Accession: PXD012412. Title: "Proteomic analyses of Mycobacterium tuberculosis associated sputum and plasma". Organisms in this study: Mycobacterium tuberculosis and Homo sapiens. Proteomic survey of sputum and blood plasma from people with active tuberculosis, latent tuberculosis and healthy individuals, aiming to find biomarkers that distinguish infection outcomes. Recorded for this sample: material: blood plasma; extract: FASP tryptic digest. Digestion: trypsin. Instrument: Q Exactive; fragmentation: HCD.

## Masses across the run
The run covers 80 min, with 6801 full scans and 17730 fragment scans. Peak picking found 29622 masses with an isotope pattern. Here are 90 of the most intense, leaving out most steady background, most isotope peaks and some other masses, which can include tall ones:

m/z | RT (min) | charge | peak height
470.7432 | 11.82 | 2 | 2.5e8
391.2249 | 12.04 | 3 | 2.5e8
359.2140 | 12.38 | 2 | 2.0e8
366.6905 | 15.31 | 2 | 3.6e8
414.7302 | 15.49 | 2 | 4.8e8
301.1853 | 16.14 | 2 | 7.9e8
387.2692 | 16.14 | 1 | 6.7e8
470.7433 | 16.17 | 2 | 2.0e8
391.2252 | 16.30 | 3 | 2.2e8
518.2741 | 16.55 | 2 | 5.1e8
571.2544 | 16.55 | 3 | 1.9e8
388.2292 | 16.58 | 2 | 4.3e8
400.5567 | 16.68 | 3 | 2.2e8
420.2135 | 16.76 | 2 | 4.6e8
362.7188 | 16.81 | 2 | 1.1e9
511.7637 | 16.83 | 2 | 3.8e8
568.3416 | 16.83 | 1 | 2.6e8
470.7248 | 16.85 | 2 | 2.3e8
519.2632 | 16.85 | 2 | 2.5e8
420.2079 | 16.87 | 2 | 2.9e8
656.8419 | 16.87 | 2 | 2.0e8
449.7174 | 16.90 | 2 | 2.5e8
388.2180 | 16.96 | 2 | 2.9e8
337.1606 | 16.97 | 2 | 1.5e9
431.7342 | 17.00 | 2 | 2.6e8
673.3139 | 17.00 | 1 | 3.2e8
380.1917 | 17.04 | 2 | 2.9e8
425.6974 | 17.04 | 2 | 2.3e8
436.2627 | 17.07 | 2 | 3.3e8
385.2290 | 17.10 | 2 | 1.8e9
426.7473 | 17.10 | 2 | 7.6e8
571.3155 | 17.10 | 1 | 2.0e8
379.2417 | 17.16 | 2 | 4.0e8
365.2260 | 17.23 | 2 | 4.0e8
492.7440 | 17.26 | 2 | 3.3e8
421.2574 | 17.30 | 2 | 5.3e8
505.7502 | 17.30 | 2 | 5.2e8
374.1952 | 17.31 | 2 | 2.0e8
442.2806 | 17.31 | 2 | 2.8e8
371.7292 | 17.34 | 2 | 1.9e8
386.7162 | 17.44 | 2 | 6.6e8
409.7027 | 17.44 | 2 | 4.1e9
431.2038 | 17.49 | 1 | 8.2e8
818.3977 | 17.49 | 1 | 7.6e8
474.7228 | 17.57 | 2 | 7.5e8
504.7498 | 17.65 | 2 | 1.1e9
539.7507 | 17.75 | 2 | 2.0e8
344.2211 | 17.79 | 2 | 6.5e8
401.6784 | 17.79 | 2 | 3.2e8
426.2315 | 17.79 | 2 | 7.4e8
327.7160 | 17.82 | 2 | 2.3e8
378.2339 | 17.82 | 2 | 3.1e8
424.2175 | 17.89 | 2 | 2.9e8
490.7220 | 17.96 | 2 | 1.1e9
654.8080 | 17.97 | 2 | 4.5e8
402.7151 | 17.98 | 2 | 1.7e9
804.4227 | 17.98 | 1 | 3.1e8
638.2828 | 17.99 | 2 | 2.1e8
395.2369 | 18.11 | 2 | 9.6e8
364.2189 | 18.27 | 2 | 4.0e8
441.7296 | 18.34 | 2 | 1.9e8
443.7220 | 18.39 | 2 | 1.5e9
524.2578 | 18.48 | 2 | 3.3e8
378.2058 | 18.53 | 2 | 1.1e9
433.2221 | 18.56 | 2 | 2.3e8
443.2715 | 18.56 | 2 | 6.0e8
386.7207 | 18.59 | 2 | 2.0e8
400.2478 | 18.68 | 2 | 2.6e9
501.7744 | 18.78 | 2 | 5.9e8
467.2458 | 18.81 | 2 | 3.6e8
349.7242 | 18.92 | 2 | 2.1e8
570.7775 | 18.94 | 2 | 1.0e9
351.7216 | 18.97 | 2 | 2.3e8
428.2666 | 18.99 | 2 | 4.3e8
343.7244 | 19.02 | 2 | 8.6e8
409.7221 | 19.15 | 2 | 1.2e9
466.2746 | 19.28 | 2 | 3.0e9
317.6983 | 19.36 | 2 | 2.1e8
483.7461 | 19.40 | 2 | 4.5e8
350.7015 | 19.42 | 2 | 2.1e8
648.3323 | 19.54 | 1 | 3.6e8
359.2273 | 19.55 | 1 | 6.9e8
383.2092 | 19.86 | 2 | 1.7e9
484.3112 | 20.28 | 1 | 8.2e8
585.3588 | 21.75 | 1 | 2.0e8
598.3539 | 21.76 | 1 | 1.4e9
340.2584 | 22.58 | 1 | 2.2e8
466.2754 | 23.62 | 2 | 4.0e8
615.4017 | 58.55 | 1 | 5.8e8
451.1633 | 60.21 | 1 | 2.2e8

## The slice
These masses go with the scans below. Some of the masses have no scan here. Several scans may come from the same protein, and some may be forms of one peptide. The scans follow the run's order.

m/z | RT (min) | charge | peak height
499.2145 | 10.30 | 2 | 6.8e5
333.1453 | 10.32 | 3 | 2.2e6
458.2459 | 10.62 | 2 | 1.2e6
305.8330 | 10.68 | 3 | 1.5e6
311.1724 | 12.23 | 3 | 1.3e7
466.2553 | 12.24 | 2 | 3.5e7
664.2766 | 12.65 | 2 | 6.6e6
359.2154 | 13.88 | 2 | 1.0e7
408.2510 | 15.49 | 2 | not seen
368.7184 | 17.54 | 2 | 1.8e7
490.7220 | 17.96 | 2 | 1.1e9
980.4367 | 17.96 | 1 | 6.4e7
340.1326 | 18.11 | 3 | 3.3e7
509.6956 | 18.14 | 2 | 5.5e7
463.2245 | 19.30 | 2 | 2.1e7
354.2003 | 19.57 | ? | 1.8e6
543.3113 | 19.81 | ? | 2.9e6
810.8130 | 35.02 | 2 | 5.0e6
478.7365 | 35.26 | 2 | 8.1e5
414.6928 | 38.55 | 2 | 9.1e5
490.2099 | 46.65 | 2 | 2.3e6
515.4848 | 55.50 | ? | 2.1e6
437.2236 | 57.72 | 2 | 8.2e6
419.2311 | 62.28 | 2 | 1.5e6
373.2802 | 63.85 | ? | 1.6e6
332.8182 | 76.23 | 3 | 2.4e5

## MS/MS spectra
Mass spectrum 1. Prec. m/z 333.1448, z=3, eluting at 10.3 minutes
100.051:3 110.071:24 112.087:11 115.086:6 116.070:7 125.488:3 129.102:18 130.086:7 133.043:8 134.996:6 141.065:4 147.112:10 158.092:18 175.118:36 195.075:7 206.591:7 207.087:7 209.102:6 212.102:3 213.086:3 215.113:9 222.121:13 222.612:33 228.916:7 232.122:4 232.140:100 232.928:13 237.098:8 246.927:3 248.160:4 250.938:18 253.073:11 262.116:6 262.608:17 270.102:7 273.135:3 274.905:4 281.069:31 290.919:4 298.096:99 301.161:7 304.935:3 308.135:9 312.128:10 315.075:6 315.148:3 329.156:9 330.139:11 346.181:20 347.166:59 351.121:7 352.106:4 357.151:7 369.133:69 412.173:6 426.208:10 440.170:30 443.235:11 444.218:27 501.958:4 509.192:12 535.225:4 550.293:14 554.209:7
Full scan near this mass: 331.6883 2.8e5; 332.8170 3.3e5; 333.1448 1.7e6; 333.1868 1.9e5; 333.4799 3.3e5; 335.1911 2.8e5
Matches:
#1 C[+57.0215]HAANPN[+0.9840]GR [almost certain]
Source protein: Fibrinogen beta chain (FGB, P02675)
Assigned peaks: {"H immonium": 110.071, "R-NH3 immonium": 112.087, "a1": 133.043, "y1-NH3": 158.092, "y1": 175.118, "internal HA": 209.102, "internal NP": 212.102, "internal PN[+0.9840]": 213.086, "y2-NH3": 215.113, "y4++": 222.612, "y2": 232.140, "a2": 270.102, "b2": 298.096, "y3-H2O": 329.156, "y3-NH3": 330.139, "y3": 347.166, "b3-H2O": 351.121, "b3": 369.133, "a4": 412.173, "y4-H2O": 426.208, "b4": 440.170, "y4": 444.218, "b5": 554.209}

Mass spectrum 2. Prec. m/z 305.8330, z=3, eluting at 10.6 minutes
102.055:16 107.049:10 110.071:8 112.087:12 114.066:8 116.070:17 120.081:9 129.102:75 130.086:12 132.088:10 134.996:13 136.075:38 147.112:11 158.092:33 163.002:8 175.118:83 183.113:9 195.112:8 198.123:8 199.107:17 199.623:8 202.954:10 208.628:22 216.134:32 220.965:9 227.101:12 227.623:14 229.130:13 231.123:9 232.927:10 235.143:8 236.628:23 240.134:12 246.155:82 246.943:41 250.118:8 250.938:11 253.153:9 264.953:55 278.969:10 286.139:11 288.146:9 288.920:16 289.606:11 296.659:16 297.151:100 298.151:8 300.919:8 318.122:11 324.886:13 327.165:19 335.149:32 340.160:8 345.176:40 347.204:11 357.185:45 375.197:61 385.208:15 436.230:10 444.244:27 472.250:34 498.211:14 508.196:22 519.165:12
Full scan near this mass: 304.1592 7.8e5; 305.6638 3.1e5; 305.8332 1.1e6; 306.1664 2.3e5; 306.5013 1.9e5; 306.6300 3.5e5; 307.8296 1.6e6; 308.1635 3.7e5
Matches:
#1 SKEVPEAR [almost certain]
Source protein: Apolipoprotein B-100 (APOB, P04114)
Assigned peaks: {"E immonium": 102.055, "R-NH3 immonium": 112.087, "y1-NH3": 158.092, "y1": 175.118, "b2-H2O": 198.123, "b2-NH3": 199.107, "b2": 216.134, "y4-H2O++": 227.623, "y2-NH3": 229.130, "y4++": 236.628, "y2": 246.155, "b3-H2O": 327.165, "b3": 345.176, "y3-H2O": 357.185, "y3": 375.197, "b4": 444.244, "y4": 472.250}

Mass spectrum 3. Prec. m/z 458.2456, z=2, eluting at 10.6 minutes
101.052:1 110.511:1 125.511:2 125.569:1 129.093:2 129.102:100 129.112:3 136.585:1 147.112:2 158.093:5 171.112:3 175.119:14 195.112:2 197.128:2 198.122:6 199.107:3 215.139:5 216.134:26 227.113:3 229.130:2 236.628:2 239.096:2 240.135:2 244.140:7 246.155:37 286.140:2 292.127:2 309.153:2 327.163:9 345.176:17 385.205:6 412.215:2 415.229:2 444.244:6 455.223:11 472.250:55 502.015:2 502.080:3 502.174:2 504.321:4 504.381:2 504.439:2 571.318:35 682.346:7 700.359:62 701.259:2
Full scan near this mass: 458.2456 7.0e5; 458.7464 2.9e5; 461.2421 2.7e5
Same neutral mass as scan 2, in a different charge state and at about the same time. Recurring here: that scan's b2, b3, b4, y1, y2, y4 and y4++.
Matches:
#1 SKEVPEAR [almost certain]
Source protein: Apolipoprotein B-100 (APOB, P04114)
Assigned peaks: {"R immonium": 129.112, "y1-NH3": 158.093, "y1": 175.119, "internal VP": 197.128, "b2-H2O": 198.122, "b2-NH3": 199.107, "b2": 216.134, "y2-NH3": 229.130, "y4++": 236.628, "y2": 246.155, "b3-H2O": 327.163, "b3": 345.176, "b4": 444.244, "y4-NH3": 455.223, "y4": 472.250, "y5": 571.318, "y6-H2O": 682.346, "y6": 700.359}

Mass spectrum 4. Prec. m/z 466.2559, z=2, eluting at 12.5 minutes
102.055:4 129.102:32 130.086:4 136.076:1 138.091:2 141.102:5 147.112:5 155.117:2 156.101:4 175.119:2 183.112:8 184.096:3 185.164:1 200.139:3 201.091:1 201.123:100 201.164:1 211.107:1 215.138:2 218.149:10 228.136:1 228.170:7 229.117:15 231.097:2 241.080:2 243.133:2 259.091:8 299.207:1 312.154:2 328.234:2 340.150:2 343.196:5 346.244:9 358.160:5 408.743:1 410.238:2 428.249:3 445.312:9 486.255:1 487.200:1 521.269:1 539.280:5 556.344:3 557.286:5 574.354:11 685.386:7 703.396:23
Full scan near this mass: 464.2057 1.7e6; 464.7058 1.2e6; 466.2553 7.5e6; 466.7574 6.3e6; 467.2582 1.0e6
Matches:
#1 DLEEVKAK [almost certain]
Source protein: Apolipoprotein A-I (APOA1, P02647)
Assigned peaks: {"E immonium": 102.055, "y1-H2O": 129.102, "y1-NH3": 130.086, "y1": 147.112, "y2-H2O": 200.139, "a2": 201.123, "b2-H2O": 211.107, "internal LE-CO": 215.138, "y2": 218.149, "internal VK": 228.170, "b2": 229.117, "internal EE-CO": 231.097, "internal EE-H2O": 241.080, "internal LE": 243.133, "internal EE": 259.091, "internal VKA": 299.207, "y3-H2O": 328.234, "b3-H2O": 340.150, "y6-H2O++": 343.196, "y3": 346.244, "b3": 358.160, "y7++": 408.743, "internal EVKA": 428.249, "y4": 445.312, "internal EEVK": 486.255, "b4": 487.200, "y5-H2O": 556.344, "y5": 574.354, "y6-H2O": 685.386, "y6": 703.396}

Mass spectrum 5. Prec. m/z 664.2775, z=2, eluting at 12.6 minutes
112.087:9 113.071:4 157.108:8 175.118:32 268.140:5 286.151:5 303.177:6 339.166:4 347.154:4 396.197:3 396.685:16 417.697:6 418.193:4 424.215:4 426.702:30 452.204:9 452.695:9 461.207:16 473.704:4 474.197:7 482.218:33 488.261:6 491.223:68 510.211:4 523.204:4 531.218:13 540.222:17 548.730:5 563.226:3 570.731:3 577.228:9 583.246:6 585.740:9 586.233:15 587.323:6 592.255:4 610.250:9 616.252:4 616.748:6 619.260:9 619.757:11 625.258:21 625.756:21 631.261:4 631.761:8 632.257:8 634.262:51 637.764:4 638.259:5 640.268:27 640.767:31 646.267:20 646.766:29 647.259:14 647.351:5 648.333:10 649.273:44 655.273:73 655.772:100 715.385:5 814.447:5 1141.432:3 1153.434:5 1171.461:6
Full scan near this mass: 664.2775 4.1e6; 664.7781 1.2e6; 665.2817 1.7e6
Matches:
#1 SGSDEVQVGQQR plus a calcium ion in place of two protons (+37.947 Da), site not determined [more likely than not]
Source protein: Complement C3 (C3, P01024), if the peptide is right
Assigned peaks: {"R-NH3 immonium": 112.087, "y1-H2O": 157.108, "y1": 175.118, "y2-NH3": 286.151, "y2": 303.177, "y4": 488.261, "y9-NH3++": 540.222, "y9++": 548.730, "y10-H2O++": 583.246, "y5": 587.323, "y10++": 592.255, "parent-H2O++": 655.273, "parent-NH3++": 655.772, "y6": 715.385, "y7": 814.447, "b11": 1153.434}

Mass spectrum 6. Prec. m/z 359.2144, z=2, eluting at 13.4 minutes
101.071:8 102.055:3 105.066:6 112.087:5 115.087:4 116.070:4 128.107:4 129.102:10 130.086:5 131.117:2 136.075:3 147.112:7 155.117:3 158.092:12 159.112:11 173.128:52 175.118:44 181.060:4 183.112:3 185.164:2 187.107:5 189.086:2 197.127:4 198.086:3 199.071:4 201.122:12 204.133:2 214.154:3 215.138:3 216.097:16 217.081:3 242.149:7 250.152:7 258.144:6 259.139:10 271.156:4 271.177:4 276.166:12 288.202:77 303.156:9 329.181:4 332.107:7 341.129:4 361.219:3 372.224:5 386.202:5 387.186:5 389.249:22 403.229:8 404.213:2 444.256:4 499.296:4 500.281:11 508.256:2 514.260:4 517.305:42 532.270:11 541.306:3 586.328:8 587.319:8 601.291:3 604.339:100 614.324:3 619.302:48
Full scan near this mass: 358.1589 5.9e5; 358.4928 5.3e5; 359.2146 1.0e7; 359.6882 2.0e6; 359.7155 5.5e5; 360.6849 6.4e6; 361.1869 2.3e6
Matches:
#1 LSGATIR [about even]
#2 LSGATLR [about even]
The I/L forms fit the peaks equally well.
Source protein: Serine palmitoyltransferase 2 (SPTLC2, O15270) (or a close relative)
Assigned peaks (best match): {"R-NH3 immonium": 112.087, "y1-NH3": 158.092, "a2": 173.128, "y1": 175.118, "b2-H2O": 183.112, "internal TI-H2O": 197.127, "internal SGA-H2O": 198.086, "b2": 201.122, "internal TI": 215.138, "internal SGA": 216.097, "y5-H2O++": 250.152, "b3": 258.144, "y2-NH3": 271.177, "y2": 288.202, "b4": 329.181, "y3-NH3": 372.224, "y3": 389.249, "y5-H2O": 499.296, "y5-NH3": 500.281, "y5": 517.305, "y6-H2O": 586.328, "y6": 604.339}

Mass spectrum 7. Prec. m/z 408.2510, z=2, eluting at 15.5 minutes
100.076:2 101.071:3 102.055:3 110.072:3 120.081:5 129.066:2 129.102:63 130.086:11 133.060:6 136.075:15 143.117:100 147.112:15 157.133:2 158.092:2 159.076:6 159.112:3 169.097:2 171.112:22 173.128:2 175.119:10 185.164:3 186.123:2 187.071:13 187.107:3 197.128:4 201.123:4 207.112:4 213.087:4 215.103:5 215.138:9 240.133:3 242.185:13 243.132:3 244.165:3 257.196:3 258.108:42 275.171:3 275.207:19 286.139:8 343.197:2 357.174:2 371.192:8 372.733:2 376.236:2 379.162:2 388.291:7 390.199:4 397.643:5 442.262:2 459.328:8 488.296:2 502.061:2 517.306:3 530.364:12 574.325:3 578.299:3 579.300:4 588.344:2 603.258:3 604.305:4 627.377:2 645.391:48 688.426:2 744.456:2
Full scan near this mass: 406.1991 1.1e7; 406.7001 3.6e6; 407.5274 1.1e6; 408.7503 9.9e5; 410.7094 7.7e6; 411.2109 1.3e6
Matches:
#1 AVDAALKK [almost certain]
Source protein: Kininogen-1 (KNG1, P01042)
Assigned peaks: {"y1-H2O": 129.102, "y1-NH3": 130.086, "a2": 143.117, "y1": 147.112, "internal DA-CO": 159.076, "b2": 171.112, "internal DA": 187.071, "internal VD-CO": 187.107, "internal VD": 215.103, "internal LK": 242.185, "y2-H2O": 257.196, "internal DAA": 258.108, "y2": 275.207, "b3": 286.139, "b4": 357.174, "internal DAAL": 371.192, "y7++": 372.733, "y3": 388.291, "y4": 459.328, "y5": 530.364, "y6-H2O": 627.377, "y6": 645.391, "y7": 744.456}

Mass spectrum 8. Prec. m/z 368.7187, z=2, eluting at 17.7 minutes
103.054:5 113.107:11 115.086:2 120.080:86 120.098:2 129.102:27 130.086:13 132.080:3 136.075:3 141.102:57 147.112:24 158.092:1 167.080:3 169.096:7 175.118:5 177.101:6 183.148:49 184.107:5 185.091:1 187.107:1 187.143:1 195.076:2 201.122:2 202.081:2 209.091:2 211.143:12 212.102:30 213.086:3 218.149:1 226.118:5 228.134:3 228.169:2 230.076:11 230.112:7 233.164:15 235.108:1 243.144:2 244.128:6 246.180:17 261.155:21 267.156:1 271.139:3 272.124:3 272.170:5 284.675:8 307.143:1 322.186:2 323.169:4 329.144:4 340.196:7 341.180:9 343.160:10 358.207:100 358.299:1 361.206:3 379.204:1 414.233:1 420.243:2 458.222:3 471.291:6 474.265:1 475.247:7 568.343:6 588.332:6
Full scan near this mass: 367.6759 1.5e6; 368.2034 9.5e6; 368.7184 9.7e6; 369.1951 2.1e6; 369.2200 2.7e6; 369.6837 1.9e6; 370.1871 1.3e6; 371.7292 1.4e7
Matches:
#1 APPKINP [less likely]
#2 APPIKNP [less likely]
#3 PALPNPK [less likely]
Source protein: Inner centromere protein (INCENP, Q9NQS7), if the peptide is right
Assigned peaks (best match): {"a2": 141.102, "b2": 169.096, "y2-H2O": 212.102, "y2-NH3": 213.086, "y2": 230.112, "y5++": 284.675, "y4": 471.291, "y5": 568.343}

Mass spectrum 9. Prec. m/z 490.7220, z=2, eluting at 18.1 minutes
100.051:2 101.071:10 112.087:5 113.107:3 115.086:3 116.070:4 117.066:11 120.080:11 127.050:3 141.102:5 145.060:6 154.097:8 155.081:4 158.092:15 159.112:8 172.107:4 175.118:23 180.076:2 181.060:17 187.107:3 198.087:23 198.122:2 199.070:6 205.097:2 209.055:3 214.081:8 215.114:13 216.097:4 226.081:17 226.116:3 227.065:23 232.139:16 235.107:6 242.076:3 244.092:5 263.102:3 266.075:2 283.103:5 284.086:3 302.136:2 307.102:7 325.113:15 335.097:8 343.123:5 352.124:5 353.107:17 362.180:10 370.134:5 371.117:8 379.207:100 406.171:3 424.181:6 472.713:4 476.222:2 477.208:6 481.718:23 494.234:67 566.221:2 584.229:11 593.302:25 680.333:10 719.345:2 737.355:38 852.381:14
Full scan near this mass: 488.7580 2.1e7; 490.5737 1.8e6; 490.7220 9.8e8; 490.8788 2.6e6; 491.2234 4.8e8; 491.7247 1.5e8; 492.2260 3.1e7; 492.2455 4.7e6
Matches:
#1 QDGSVDFGR [almost certain]
Source protein: Fibrinogen beta chain (FGB, P02675)
Assigned peaks: {"a1": 101.071, "R-NH3 immonium": 112.087, "internal GS-CO": 117.066, "F immonium": 120.080, "internal GS-H2O": 127.050, "internal GS": 145.060, "y1-NH3": 158.092, "internal SV-CO": 159.112, "y1": 175.118, "internal SV": 187.107, "internal FG": 205.097, "y2-NH3": 215.114, "a2": 216.097, "b2-H2O": 226.081, "b2-NH3": 227.065, "y2": 232.139, "internal DF-CO": 235.107, "b2": 244.092, "internal DF": 263.102, "b3-H2O": 283.103, "b3-NH3": 284.086, "internal SVD": 302.136, "y3-NH3": 362.180, "b4-H2O": 370.134, "b4-NH3": 371.117, "y3": 379.207, "y4-H2O": 476.222, "y4-NH3": 477.208, "parent-H2O++": 481.718, "y4": 494.234, "b6-H2O": 584.229, "y5": 593.302, "y6": 680.333, "y7-H2O": 719.345, "y7": 737.355, "y8": 852.381}

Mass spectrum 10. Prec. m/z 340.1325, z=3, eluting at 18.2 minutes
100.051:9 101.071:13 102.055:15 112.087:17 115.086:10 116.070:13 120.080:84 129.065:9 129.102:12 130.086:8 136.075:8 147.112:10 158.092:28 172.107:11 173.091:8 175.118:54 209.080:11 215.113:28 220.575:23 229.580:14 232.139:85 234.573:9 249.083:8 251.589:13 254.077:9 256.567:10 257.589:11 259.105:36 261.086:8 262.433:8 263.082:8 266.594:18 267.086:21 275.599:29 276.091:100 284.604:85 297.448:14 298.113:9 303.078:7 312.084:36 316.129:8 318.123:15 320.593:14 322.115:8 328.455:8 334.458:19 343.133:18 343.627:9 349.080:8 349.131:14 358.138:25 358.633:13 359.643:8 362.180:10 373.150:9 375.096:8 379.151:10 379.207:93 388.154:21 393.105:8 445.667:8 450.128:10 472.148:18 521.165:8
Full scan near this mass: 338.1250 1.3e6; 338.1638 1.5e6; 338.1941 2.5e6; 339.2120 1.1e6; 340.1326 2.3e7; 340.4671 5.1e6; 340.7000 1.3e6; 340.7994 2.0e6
Compared with scan 9, the neutral mass is about 37.95 Da heavier. The peaks in common include that scan's y1, y2 and y3.
Matches:
#1 QDGSVDFGR and a calcium ion in place of two protons (+37.947 Da), position not fixed by the fragments [highly likely]
Source protein: Fibrinogen beta chain (FGB, P02675)
Assigned peaks: {"a1": 101.071, "R-NH3 immonium": 112.087, "F immonium": 120.080, "y1-NH3": 158.092, "y1": 175.118, "y2-NH3": 215.113, "y2": 232.139, "y4-H2O++": 257.589, "y7+++": 259.105, "y4++": 266.594, "y8+++": 297.448, "y5++": 316.129, "parent-NH3+++": 334.458, "y6++": 359.643, "y3-NH3": 362.180, "y7-H2O++": 379.151, "y3": 379.207, "y7++": 388.154, "y8++": 445.667}

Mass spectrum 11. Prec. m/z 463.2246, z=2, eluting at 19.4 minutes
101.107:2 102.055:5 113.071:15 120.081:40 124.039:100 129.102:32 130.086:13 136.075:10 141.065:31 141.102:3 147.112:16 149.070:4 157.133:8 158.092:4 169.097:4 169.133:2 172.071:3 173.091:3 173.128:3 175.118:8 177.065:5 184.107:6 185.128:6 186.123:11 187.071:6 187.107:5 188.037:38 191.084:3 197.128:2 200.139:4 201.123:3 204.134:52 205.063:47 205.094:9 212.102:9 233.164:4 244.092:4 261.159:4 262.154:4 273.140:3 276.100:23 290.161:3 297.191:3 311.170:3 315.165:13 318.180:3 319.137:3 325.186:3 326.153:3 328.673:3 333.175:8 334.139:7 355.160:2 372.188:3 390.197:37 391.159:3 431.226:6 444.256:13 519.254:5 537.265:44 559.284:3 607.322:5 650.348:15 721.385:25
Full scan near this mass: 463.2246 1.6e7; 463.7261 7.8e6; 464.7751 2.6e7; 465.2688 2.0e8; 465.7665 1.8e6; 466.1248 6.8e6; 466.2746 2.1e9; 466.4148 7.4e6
Matches:
#1 GM[+15.9949]ALFGEGK [almost certain]
Source protein: Apolipoprotein B-100 (APOB, P04114)
Assigned peaks: {"K immonium": 101.107, "E immonium": 102.055, "F immonium": 120.081, "y1-H2O": 129.102, "y1-NH3": 130.086, "b2-CH4SO": 141.065, "y1": 147.112, "internal AL-CO": 157.133, "internal AL": 185.128, "y2-H2O": 186.123, "internal GE": 187.071, "y2-NH3": 187.107, "y2": 204.134, "b2": 205.063, "internal FG": 205.094, "b3-CH4SO": 212.102, "internal LF-CO": 233.164, "internal GEG": 244.092, "internal LF": 261.159, "b3": 276.100, "y3-H2O": 315.165, "internal LFG": 318.180, "b4-CH4SO": 325.186, "y3": 333.175, "internal FGE": 334.139, "y4-H2O": 372.188, "y4": 390.197, "internal FGEG": 391.159, "parent-CH4SO++": 431.226, "y5-H2O": 519.254, "y5": 537.265, "y6": 650.348, "y7": 721.385}

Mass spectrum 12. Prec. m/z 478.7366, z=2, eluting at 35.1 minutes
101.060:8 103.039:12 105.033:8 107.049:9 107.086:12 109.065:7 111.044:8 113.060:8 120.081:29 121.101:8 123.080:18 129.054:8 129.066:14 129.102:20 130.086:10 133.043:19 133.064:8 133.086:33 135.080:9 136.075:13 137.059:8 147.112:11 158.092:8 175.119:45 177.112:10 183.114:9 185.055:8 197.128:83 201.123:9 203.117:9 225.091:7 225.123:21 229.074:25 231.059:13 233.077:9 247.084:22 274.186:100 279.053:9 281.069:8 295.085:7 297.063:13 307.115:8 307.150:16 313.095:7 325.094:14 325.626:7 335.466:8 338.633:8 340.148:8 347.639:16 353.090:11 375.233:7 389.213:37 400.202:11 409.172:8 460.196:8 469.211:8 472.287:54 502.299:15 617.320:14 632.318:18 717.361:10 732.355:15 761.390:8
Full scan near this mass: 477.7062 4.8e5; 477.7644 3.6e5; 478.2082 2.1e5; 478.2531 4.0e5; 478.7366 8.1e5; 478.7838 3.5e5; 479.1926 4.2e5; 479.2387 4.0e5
Matches:
#1 [-17.0265]-QIDDIDVR [almost certain]
Source protein: Apolipoprotein B-100 (APOB, P04114)
Assigned peaks: {"y1-NH3": 158.092, "y1": 175.119, "a2": 197.128, "b2": 225.123, "y2": 274.186, "b3": 340.148, "y3": 389.213, "y4": 502.299, "y5": 617.320, "y6": 732.355}

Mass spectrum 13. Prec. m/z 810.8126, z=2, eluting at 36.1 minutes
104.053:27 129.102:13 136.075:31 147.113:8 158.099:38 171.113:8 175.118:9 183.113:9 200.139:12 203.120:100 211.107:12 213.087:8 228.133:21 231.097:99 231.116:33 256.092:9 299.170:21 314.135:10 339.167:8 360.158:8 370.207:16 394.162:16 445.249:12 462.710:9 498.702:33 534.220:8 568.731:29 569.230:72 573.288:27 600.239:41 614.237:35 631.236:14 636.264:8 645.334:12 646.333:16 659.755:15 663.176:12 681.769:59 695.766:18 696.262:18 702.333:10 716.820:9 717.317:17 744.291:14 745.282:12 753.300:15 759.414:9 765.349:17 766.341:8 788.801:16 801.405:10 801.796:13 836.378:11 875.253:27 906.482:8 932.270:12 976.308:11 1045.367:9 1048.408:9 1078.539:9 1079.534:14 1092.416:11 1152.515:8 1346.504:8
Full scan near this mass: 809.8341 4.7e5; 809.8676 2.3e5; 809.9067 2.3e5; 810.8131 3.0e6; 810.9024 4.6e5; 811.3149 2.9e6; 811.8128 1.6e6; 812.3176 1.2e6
Matches:
#1 MVETALTPDAC[+57.0215]YPD with a calcium ion in place of two protons (+37.947 Da) (unlocalised) [about even]
Source protein: Immunoglobulin J chain (JCHAIN, P01591), if the peptide is right
Assigned peaks: {"M immonium": 104.053, "Y immonium": 136.075, "a2": 203.120, "y2-H2O": 213.087, "y2": 231.097, "b2": 231.116, "b3": 360.158, "y3": 394.162, "b6": 645.334, "parent-H2O++": 801.796, "y7": 875.253, "y8": 976.308}

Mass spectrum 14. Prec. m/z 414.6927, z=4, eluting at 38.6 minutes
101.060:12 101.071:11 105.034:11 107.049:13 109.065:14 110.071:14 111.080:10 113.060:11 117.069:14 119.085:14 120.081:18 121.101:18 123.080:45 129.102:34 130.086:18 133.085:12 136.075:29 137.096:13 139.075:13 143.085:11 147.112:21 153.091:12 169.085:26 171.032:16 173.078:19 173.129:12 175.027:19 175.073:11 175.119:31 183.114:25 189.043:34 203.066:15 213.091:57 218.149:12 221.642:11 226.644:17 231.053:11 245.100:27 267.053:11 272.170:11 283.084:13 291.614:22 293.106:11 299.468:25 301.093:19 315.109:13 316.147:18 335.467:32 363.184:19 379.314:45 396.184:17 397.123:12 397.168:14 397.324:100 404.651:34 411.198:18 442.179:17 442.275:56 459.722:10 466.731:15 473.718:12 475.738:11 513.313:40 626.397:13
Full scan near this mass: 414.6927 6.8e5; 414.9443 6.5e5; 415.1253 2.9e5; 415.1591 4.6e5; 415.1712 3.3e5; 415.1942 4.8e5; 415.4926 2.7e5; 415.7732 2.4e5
Matches: unidentified

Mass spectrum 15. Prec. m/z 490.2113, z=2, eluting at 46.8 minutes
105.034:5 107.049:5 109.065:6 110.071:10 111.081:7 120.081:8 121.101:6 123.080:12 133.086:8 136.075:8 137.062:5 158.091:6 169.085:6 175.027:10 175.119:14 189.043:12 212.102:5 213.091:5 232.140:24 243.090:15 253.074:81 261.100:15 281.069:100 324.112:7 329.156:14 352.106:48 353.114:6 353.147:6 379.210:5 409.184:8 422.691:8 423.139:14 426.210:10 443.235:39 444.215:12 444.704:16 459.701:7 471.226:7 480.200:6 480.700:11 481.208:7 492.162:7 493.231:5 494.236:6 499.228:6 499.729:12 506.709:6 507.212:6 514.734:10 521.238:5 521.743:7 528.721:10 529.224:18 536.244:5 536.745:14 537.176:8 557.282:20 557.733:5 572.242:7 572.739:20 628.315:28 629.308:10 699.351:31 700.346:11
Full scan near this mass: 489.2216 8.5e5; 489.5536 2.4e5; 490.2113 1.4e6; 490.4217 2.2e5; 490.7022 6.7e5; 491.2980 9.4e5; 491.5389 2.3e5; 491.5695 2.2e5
Matches:
#1 C[+39.9949]HAANPNGR [more likely than not]
Source protein: Fibrinogen beta chain (FGB, P02675), if the peptide is right
Assigned peaks: {"H immonium": 110.071, "y1-NH3": 158.091, "y1": 175.119, "internal NP": 212.102, "y2": 232.140, "a2": 253.074, "b2": 281.069, "a3": 324.112, "y3-NH3": 329.156, "b3": 352.106, "b4": 423.139, "y4-NH3": 426.210, "y4": 443.235, "parent-H2O++": 481.208, "y5": 557.282, "y6": 628.315, "y7": 699.351}

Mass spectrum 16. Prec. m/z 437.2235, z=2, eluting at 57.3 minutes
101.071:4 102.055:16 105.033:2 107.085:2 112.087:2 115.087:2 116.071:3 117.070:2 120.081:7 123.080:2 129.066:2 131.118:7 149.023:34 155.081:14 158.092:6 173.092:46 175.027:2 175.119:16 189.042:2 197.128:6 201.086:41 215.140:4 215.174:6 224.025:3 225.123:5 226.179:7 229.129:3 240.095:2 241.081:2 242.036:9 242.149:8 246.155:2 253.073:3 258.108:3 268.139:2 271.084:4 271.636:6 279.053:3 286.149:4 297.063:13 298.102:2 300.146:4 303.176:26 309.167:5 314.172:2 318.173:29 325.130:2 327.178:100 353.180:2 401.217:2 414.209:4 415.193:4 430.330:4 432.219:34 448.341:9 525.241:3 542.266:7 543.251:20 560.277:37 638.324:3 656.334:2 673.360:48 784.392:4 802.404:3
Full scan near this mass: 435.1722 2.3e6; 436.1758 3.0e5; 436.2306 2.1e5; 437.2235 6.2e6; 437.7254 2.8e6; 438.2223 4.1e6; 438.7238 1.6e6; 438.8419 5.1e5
Matches:
#1 AELQEGAR [almost certain]
Source protein: Apolipoprotein A-I (APOA1, P02647)
Assigned peaks: {"Q immonium": 101.071, "E immonium": 102.055, "R-NH3 immonium": 112.087, "internal GA": 129.066, "y1-NH3": 158.092, "a2": 173.092, "y1": 175.119, "b2": 201.086, "y2-NH3": 229.129, "internal QE-H2O": 240.095, "internal LQ": 242.149, "y2": 246.155, "internal QE": 258.108, "y5-H2O++": 271.636, "y3-NH3": 286.149, "y3": 303.176, "b3": 314.172, "y4-H2O": 414.209, "y4-NH3": 415.193, "y4": 432.219, "y5-H2O": 542.266, "y5-NH3": 543.251, "y5": 560.277, "y6-NH3": 656.334, "y6": 673.360, "y7-H2O": 784.392, "y7": 802.404}

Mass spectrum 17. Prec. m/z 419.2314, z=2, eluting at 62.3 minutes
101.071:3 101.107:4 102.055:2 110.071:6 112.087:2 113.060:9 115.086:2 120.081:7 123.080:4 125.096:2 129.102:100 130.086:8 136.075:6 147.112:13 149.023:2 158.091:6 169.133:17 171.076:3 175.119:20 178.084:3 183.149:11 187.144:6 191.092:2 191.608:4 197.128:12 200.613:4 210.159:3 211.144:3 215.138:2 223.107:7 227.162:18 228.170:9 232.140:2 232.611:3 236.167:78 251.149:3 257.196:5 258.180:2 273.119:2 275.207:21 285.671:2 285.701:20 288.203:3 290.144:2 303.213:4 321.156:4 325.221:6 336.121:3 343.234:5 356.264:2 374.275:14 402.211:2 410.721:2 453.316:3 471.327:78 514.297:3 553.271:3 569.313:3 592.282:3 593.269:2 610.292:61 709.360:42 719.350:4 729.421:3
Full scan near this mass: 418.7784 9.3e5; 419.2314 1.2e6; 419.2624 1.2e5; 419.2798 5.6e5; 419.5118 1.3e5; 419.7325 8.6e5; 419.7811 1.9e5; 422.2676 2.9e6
Matches:
#1 KVGSQYR [almost certain]
Source protein: Complement factor B (CFB, P00751)
Assigned peaks: {"Q immonium": 101.071, "a1": 101.107, "R-NH3 immonium": 112.087, "Y immonium": 136.075, "y1-NH3": 158.091, "y1": 175.119, "b2-H2O": 210.159, "b2-NH3": 211.144, "b2": 228.170, "a3": 257.196, "internal GSQ": 273.119, "y2-NH3": 321.156, "parent-NH3++": 410.721, "y4": 553.271, "y5-H2O": 592.282, "y5-NH3": 593.269, "y5": 610.292, "y6": 709.360}

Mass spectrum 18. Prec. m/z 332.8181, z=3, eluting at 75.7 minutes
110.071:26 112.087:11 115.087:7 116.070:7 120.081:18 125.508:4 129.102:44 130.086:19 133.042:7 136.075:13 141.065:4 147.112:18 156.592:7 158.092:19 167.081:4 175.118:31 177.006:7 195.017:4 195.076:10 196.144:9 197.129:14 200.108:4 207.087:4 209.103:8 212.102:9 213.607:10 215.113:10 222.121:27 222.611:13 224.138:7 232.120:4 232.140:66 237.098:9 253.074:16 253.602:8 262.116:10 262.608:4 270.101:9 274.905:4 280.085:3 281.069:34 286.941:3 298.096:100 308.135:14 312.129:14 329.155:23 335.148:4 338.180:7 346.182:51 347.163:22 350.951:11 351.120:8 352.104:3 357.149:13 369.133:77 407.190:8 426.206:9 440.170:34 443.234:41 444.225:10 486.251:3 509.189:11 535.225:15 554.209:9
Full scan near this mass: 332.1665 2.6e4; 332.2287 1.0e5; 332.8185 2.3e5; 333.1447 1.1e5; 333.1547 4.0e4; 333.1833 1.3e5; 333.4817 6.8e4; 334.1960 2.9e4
Compared with scan 1, this peptide measures about 0.98 Da lighter. Shared peaks include that scan's b2, b3, b4, b5, y1 and y2. Moved by the same mass, divided by the ion's charge: scan 1's y3 to 346.182, y4 to 443.234, y4++ to 222.121.
Matches:
#1 C[+57.0215]HAANPNGR [almost certain]
Source protein: Fibrinogen beta chain (FGB, P02675)
Assigned peaks: {"H immonium": 110.071, "R-NH3 immonium": 112.087, "a1": 133.042, "y1-NH3": 158.092, "y1": 175.118, "internal HA": 209.103, "internal NP": 212.102, "y4-NH3++": 213.607, "y2-NH3": 215.113, "y4++": 222.121, "y2": 232.140, "a2": 270.101, "b2-H2O": 280.085, "b2": 298.096, "y3-NH3": 329.155, "y3": 346.182, "b3-H2O": 351.120, "b3": 369.133, "y4-NH3": 426.206, "b4": 440.170, "y4": 443.234, "b5": 554.209}

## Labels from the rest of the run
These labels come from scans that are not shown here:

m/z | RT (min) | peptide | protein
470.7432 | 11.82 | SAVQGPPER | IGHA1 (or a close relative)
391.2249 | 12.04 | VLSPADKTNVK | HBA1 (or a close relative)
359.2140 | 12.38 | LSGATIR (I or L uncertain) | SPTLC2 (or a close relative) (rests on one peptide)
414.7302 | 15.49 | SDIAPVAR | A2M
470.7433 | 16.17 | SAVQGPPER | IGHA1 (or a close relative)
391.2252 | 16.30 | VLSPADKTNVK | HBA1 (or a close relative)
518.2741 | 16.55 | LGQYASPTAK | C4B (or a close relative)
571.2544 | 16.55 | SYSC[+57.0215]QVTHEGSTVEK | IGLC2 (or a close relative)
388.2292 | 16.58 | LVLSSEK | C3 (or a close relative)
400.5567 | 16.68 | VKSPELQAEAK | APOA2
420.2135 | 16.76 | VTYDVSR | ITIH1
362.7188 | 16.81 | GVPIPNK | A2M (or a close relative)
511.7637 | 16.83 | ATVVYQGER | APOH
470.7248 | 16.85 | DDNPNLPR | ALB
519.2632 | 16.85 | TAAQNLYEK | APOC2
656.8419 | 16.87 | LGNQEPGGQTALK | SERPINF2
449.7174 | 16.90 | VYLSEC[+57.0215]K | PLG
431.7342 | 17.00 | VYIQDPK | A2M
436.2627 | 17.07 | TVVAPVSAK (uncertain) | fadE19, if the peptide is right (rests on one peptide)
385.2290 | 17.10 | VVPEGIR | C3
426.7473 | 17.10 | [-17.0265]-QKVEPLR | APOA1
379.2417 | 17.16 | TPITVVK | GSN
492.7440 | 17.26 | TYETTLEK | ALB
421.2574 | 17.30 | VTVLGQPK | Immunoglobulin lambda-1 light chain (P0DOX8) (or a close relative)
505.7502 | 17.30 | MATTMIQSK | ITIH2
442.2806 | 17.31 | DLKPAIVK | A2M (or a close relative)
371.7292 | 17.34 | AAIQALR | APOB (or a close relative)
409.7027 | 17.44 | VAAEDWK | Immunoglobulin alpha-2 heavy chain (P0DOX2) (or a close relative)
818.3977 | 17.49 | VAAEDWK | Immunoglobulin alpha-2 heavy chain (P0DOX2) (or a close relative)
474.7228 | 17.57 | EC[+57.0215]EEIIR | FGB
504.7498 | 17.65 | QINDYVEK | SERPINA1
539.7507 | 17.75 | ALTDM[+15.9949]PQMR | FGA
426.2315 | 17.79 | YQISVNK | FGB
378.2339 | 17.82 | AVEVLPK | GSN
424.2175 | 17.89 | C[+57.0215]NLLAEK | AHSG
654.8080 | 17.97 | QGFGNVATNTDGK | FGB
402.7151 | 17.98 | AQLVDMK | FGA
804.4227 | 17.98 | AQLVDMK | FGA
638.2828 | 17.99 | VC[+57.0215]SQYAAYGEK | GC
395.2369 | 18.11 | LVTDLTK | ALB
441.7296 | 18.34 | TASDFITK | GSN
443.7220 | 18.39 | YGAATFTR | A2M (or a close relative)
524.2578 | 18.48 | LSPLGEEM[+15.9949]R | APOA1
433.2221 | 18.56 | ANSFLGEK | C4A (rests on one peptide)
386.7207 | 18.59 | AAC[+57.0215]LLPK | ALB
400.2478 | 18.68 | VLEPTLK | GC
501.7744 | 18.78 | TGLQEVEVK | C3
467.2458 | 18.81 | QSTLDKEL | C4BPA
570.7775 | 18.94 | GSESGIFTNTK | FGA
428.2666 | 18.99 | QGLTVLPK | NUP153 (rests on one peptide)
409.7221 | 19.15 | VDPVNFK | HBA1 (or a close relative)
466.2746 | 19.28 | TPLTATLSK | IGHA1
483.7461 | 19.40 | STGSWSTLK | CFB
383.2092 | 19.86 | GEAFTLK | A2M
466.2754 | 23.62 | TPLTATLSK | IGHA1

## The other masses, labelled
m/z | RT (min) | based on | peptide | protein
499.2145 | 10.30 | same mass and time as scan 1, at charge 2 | C[+57.0215]HAANPN[+0.9840]GR | FGB
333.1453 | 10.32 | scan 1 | C[+57.0215]HAANPN[+0.9840]GR | FGB
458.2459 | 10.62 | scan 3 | SKEVPEAR | APOB
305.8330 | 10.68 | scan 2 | SKEVPEAR | APOB
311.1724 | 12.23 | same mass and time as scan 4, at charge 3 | DLEEVKAK | APOA1
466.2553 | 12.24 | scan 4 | DLEEVKAK | APOA1
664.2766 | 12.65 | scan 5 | SGSDEVQVGQQR, carrying a calcium ion in place of two protons (+37.947 Da) at an undetermined site (uncertain) | C3, if the peptide is right
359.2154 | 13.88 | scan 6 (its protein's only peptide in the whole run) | LSGATIR (I or L uncertain) | SPTLC2 (or a close relative) (rests on one peptide)
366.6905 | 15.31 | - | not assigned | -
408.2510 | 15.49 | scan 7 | AVDAALKK | KNG1
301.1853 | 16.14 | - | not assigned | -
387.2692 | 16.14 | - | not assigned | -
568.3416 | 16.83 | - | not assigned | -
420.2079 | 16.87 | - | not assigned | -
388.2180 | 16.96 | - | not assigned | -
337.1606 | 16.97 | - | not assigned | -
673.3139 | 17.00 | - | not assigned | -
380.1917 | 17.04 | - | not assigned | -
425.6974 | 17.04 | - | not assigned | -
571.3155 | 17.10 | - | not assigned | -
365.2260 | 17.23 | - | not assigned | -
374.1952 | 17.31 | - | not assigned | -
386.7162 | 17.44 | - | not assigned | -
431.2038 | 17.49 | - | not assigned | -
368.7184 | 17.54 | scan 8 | APPKINP (only a guess) | INCENP, if the peptide is right
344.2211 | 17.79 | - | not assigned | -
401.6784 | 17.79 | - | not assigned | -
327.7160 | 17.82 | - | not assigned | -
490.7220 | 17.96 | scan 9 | QDGSVDFGR | FGB
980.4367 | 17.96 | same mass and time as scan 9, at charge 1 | QDGSVDFGR | FGB
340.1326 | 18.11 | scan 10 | QDGSVDFGR, carrying a calcium ion in place of two protons (+37.947 Da) at an undetermined site | FGB
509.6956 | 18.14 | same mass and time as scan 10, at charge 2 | QDGSVDFGR + a calcium ion in place of two protons (+37.947 Da) (site open) | FGB
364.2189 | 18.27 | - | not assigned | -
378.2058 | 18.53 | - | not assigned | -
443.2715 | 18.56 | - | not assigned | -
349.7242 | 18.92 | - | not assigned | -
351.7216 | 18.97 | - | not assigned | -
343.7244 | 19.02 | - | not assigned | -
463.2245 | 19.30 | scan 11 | GM[+15.9949]ALFGEGK | APOB
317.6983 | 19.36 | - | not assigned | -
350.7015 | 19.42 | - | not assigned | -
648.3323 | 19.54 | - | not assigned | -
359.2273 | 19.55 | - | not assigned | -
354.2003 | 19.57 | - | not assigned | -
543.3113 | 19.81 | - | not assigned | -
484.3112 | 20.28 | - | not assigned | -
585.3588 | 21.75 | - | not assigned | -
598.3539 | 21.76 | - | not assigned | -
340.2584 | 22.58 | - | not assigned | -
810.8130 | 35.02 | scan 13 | MVETALTPDAC[+57.0215]YPD plus a calcium ion in place of two protons (+37.947 Da), site not determined (only a guess) | JCHAIN, if the peptide is right
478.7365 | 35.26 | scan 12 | [-17.0265]-QIDDIDVR | APOB
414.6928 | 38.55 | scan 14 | not assigned | -
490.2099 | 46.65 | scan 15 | C[+39.9949]HAANPNGR (uncertain) | FGB, if the peptide is right
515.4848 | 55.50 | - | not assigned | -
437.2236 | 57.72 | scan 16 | AELQEGAR | APOA1
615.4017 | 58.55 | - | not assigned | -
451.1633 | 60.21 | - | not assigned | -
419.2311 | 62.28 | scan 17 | KVGSQYR | CFB
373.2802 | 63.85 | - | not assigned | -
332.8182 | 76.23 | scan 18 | C[+57.0215]HAANPNGR | FGB

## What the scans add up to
- Scans 1, 9, 10 and 18: 2 peptides of Fibrinogen beta chain (FGB, P02675). These scans cover residues 286-294 and 437-445 of its 491 residues. Scan 15 may belong here too.
- Scans 2, 3, 11 and 12: 3 peptides of Apolipoprotein B-100 (APOB, P04114). These scans cover residues 767-774, 3006-3014 and 4122-4129 of its 4563 residues.
- Scans 4 and 16: 2 peptides of Apolipoprotein A-I (APOA1, P02647). These scans cover residues 113-120 and 148-155 of its 267 residues.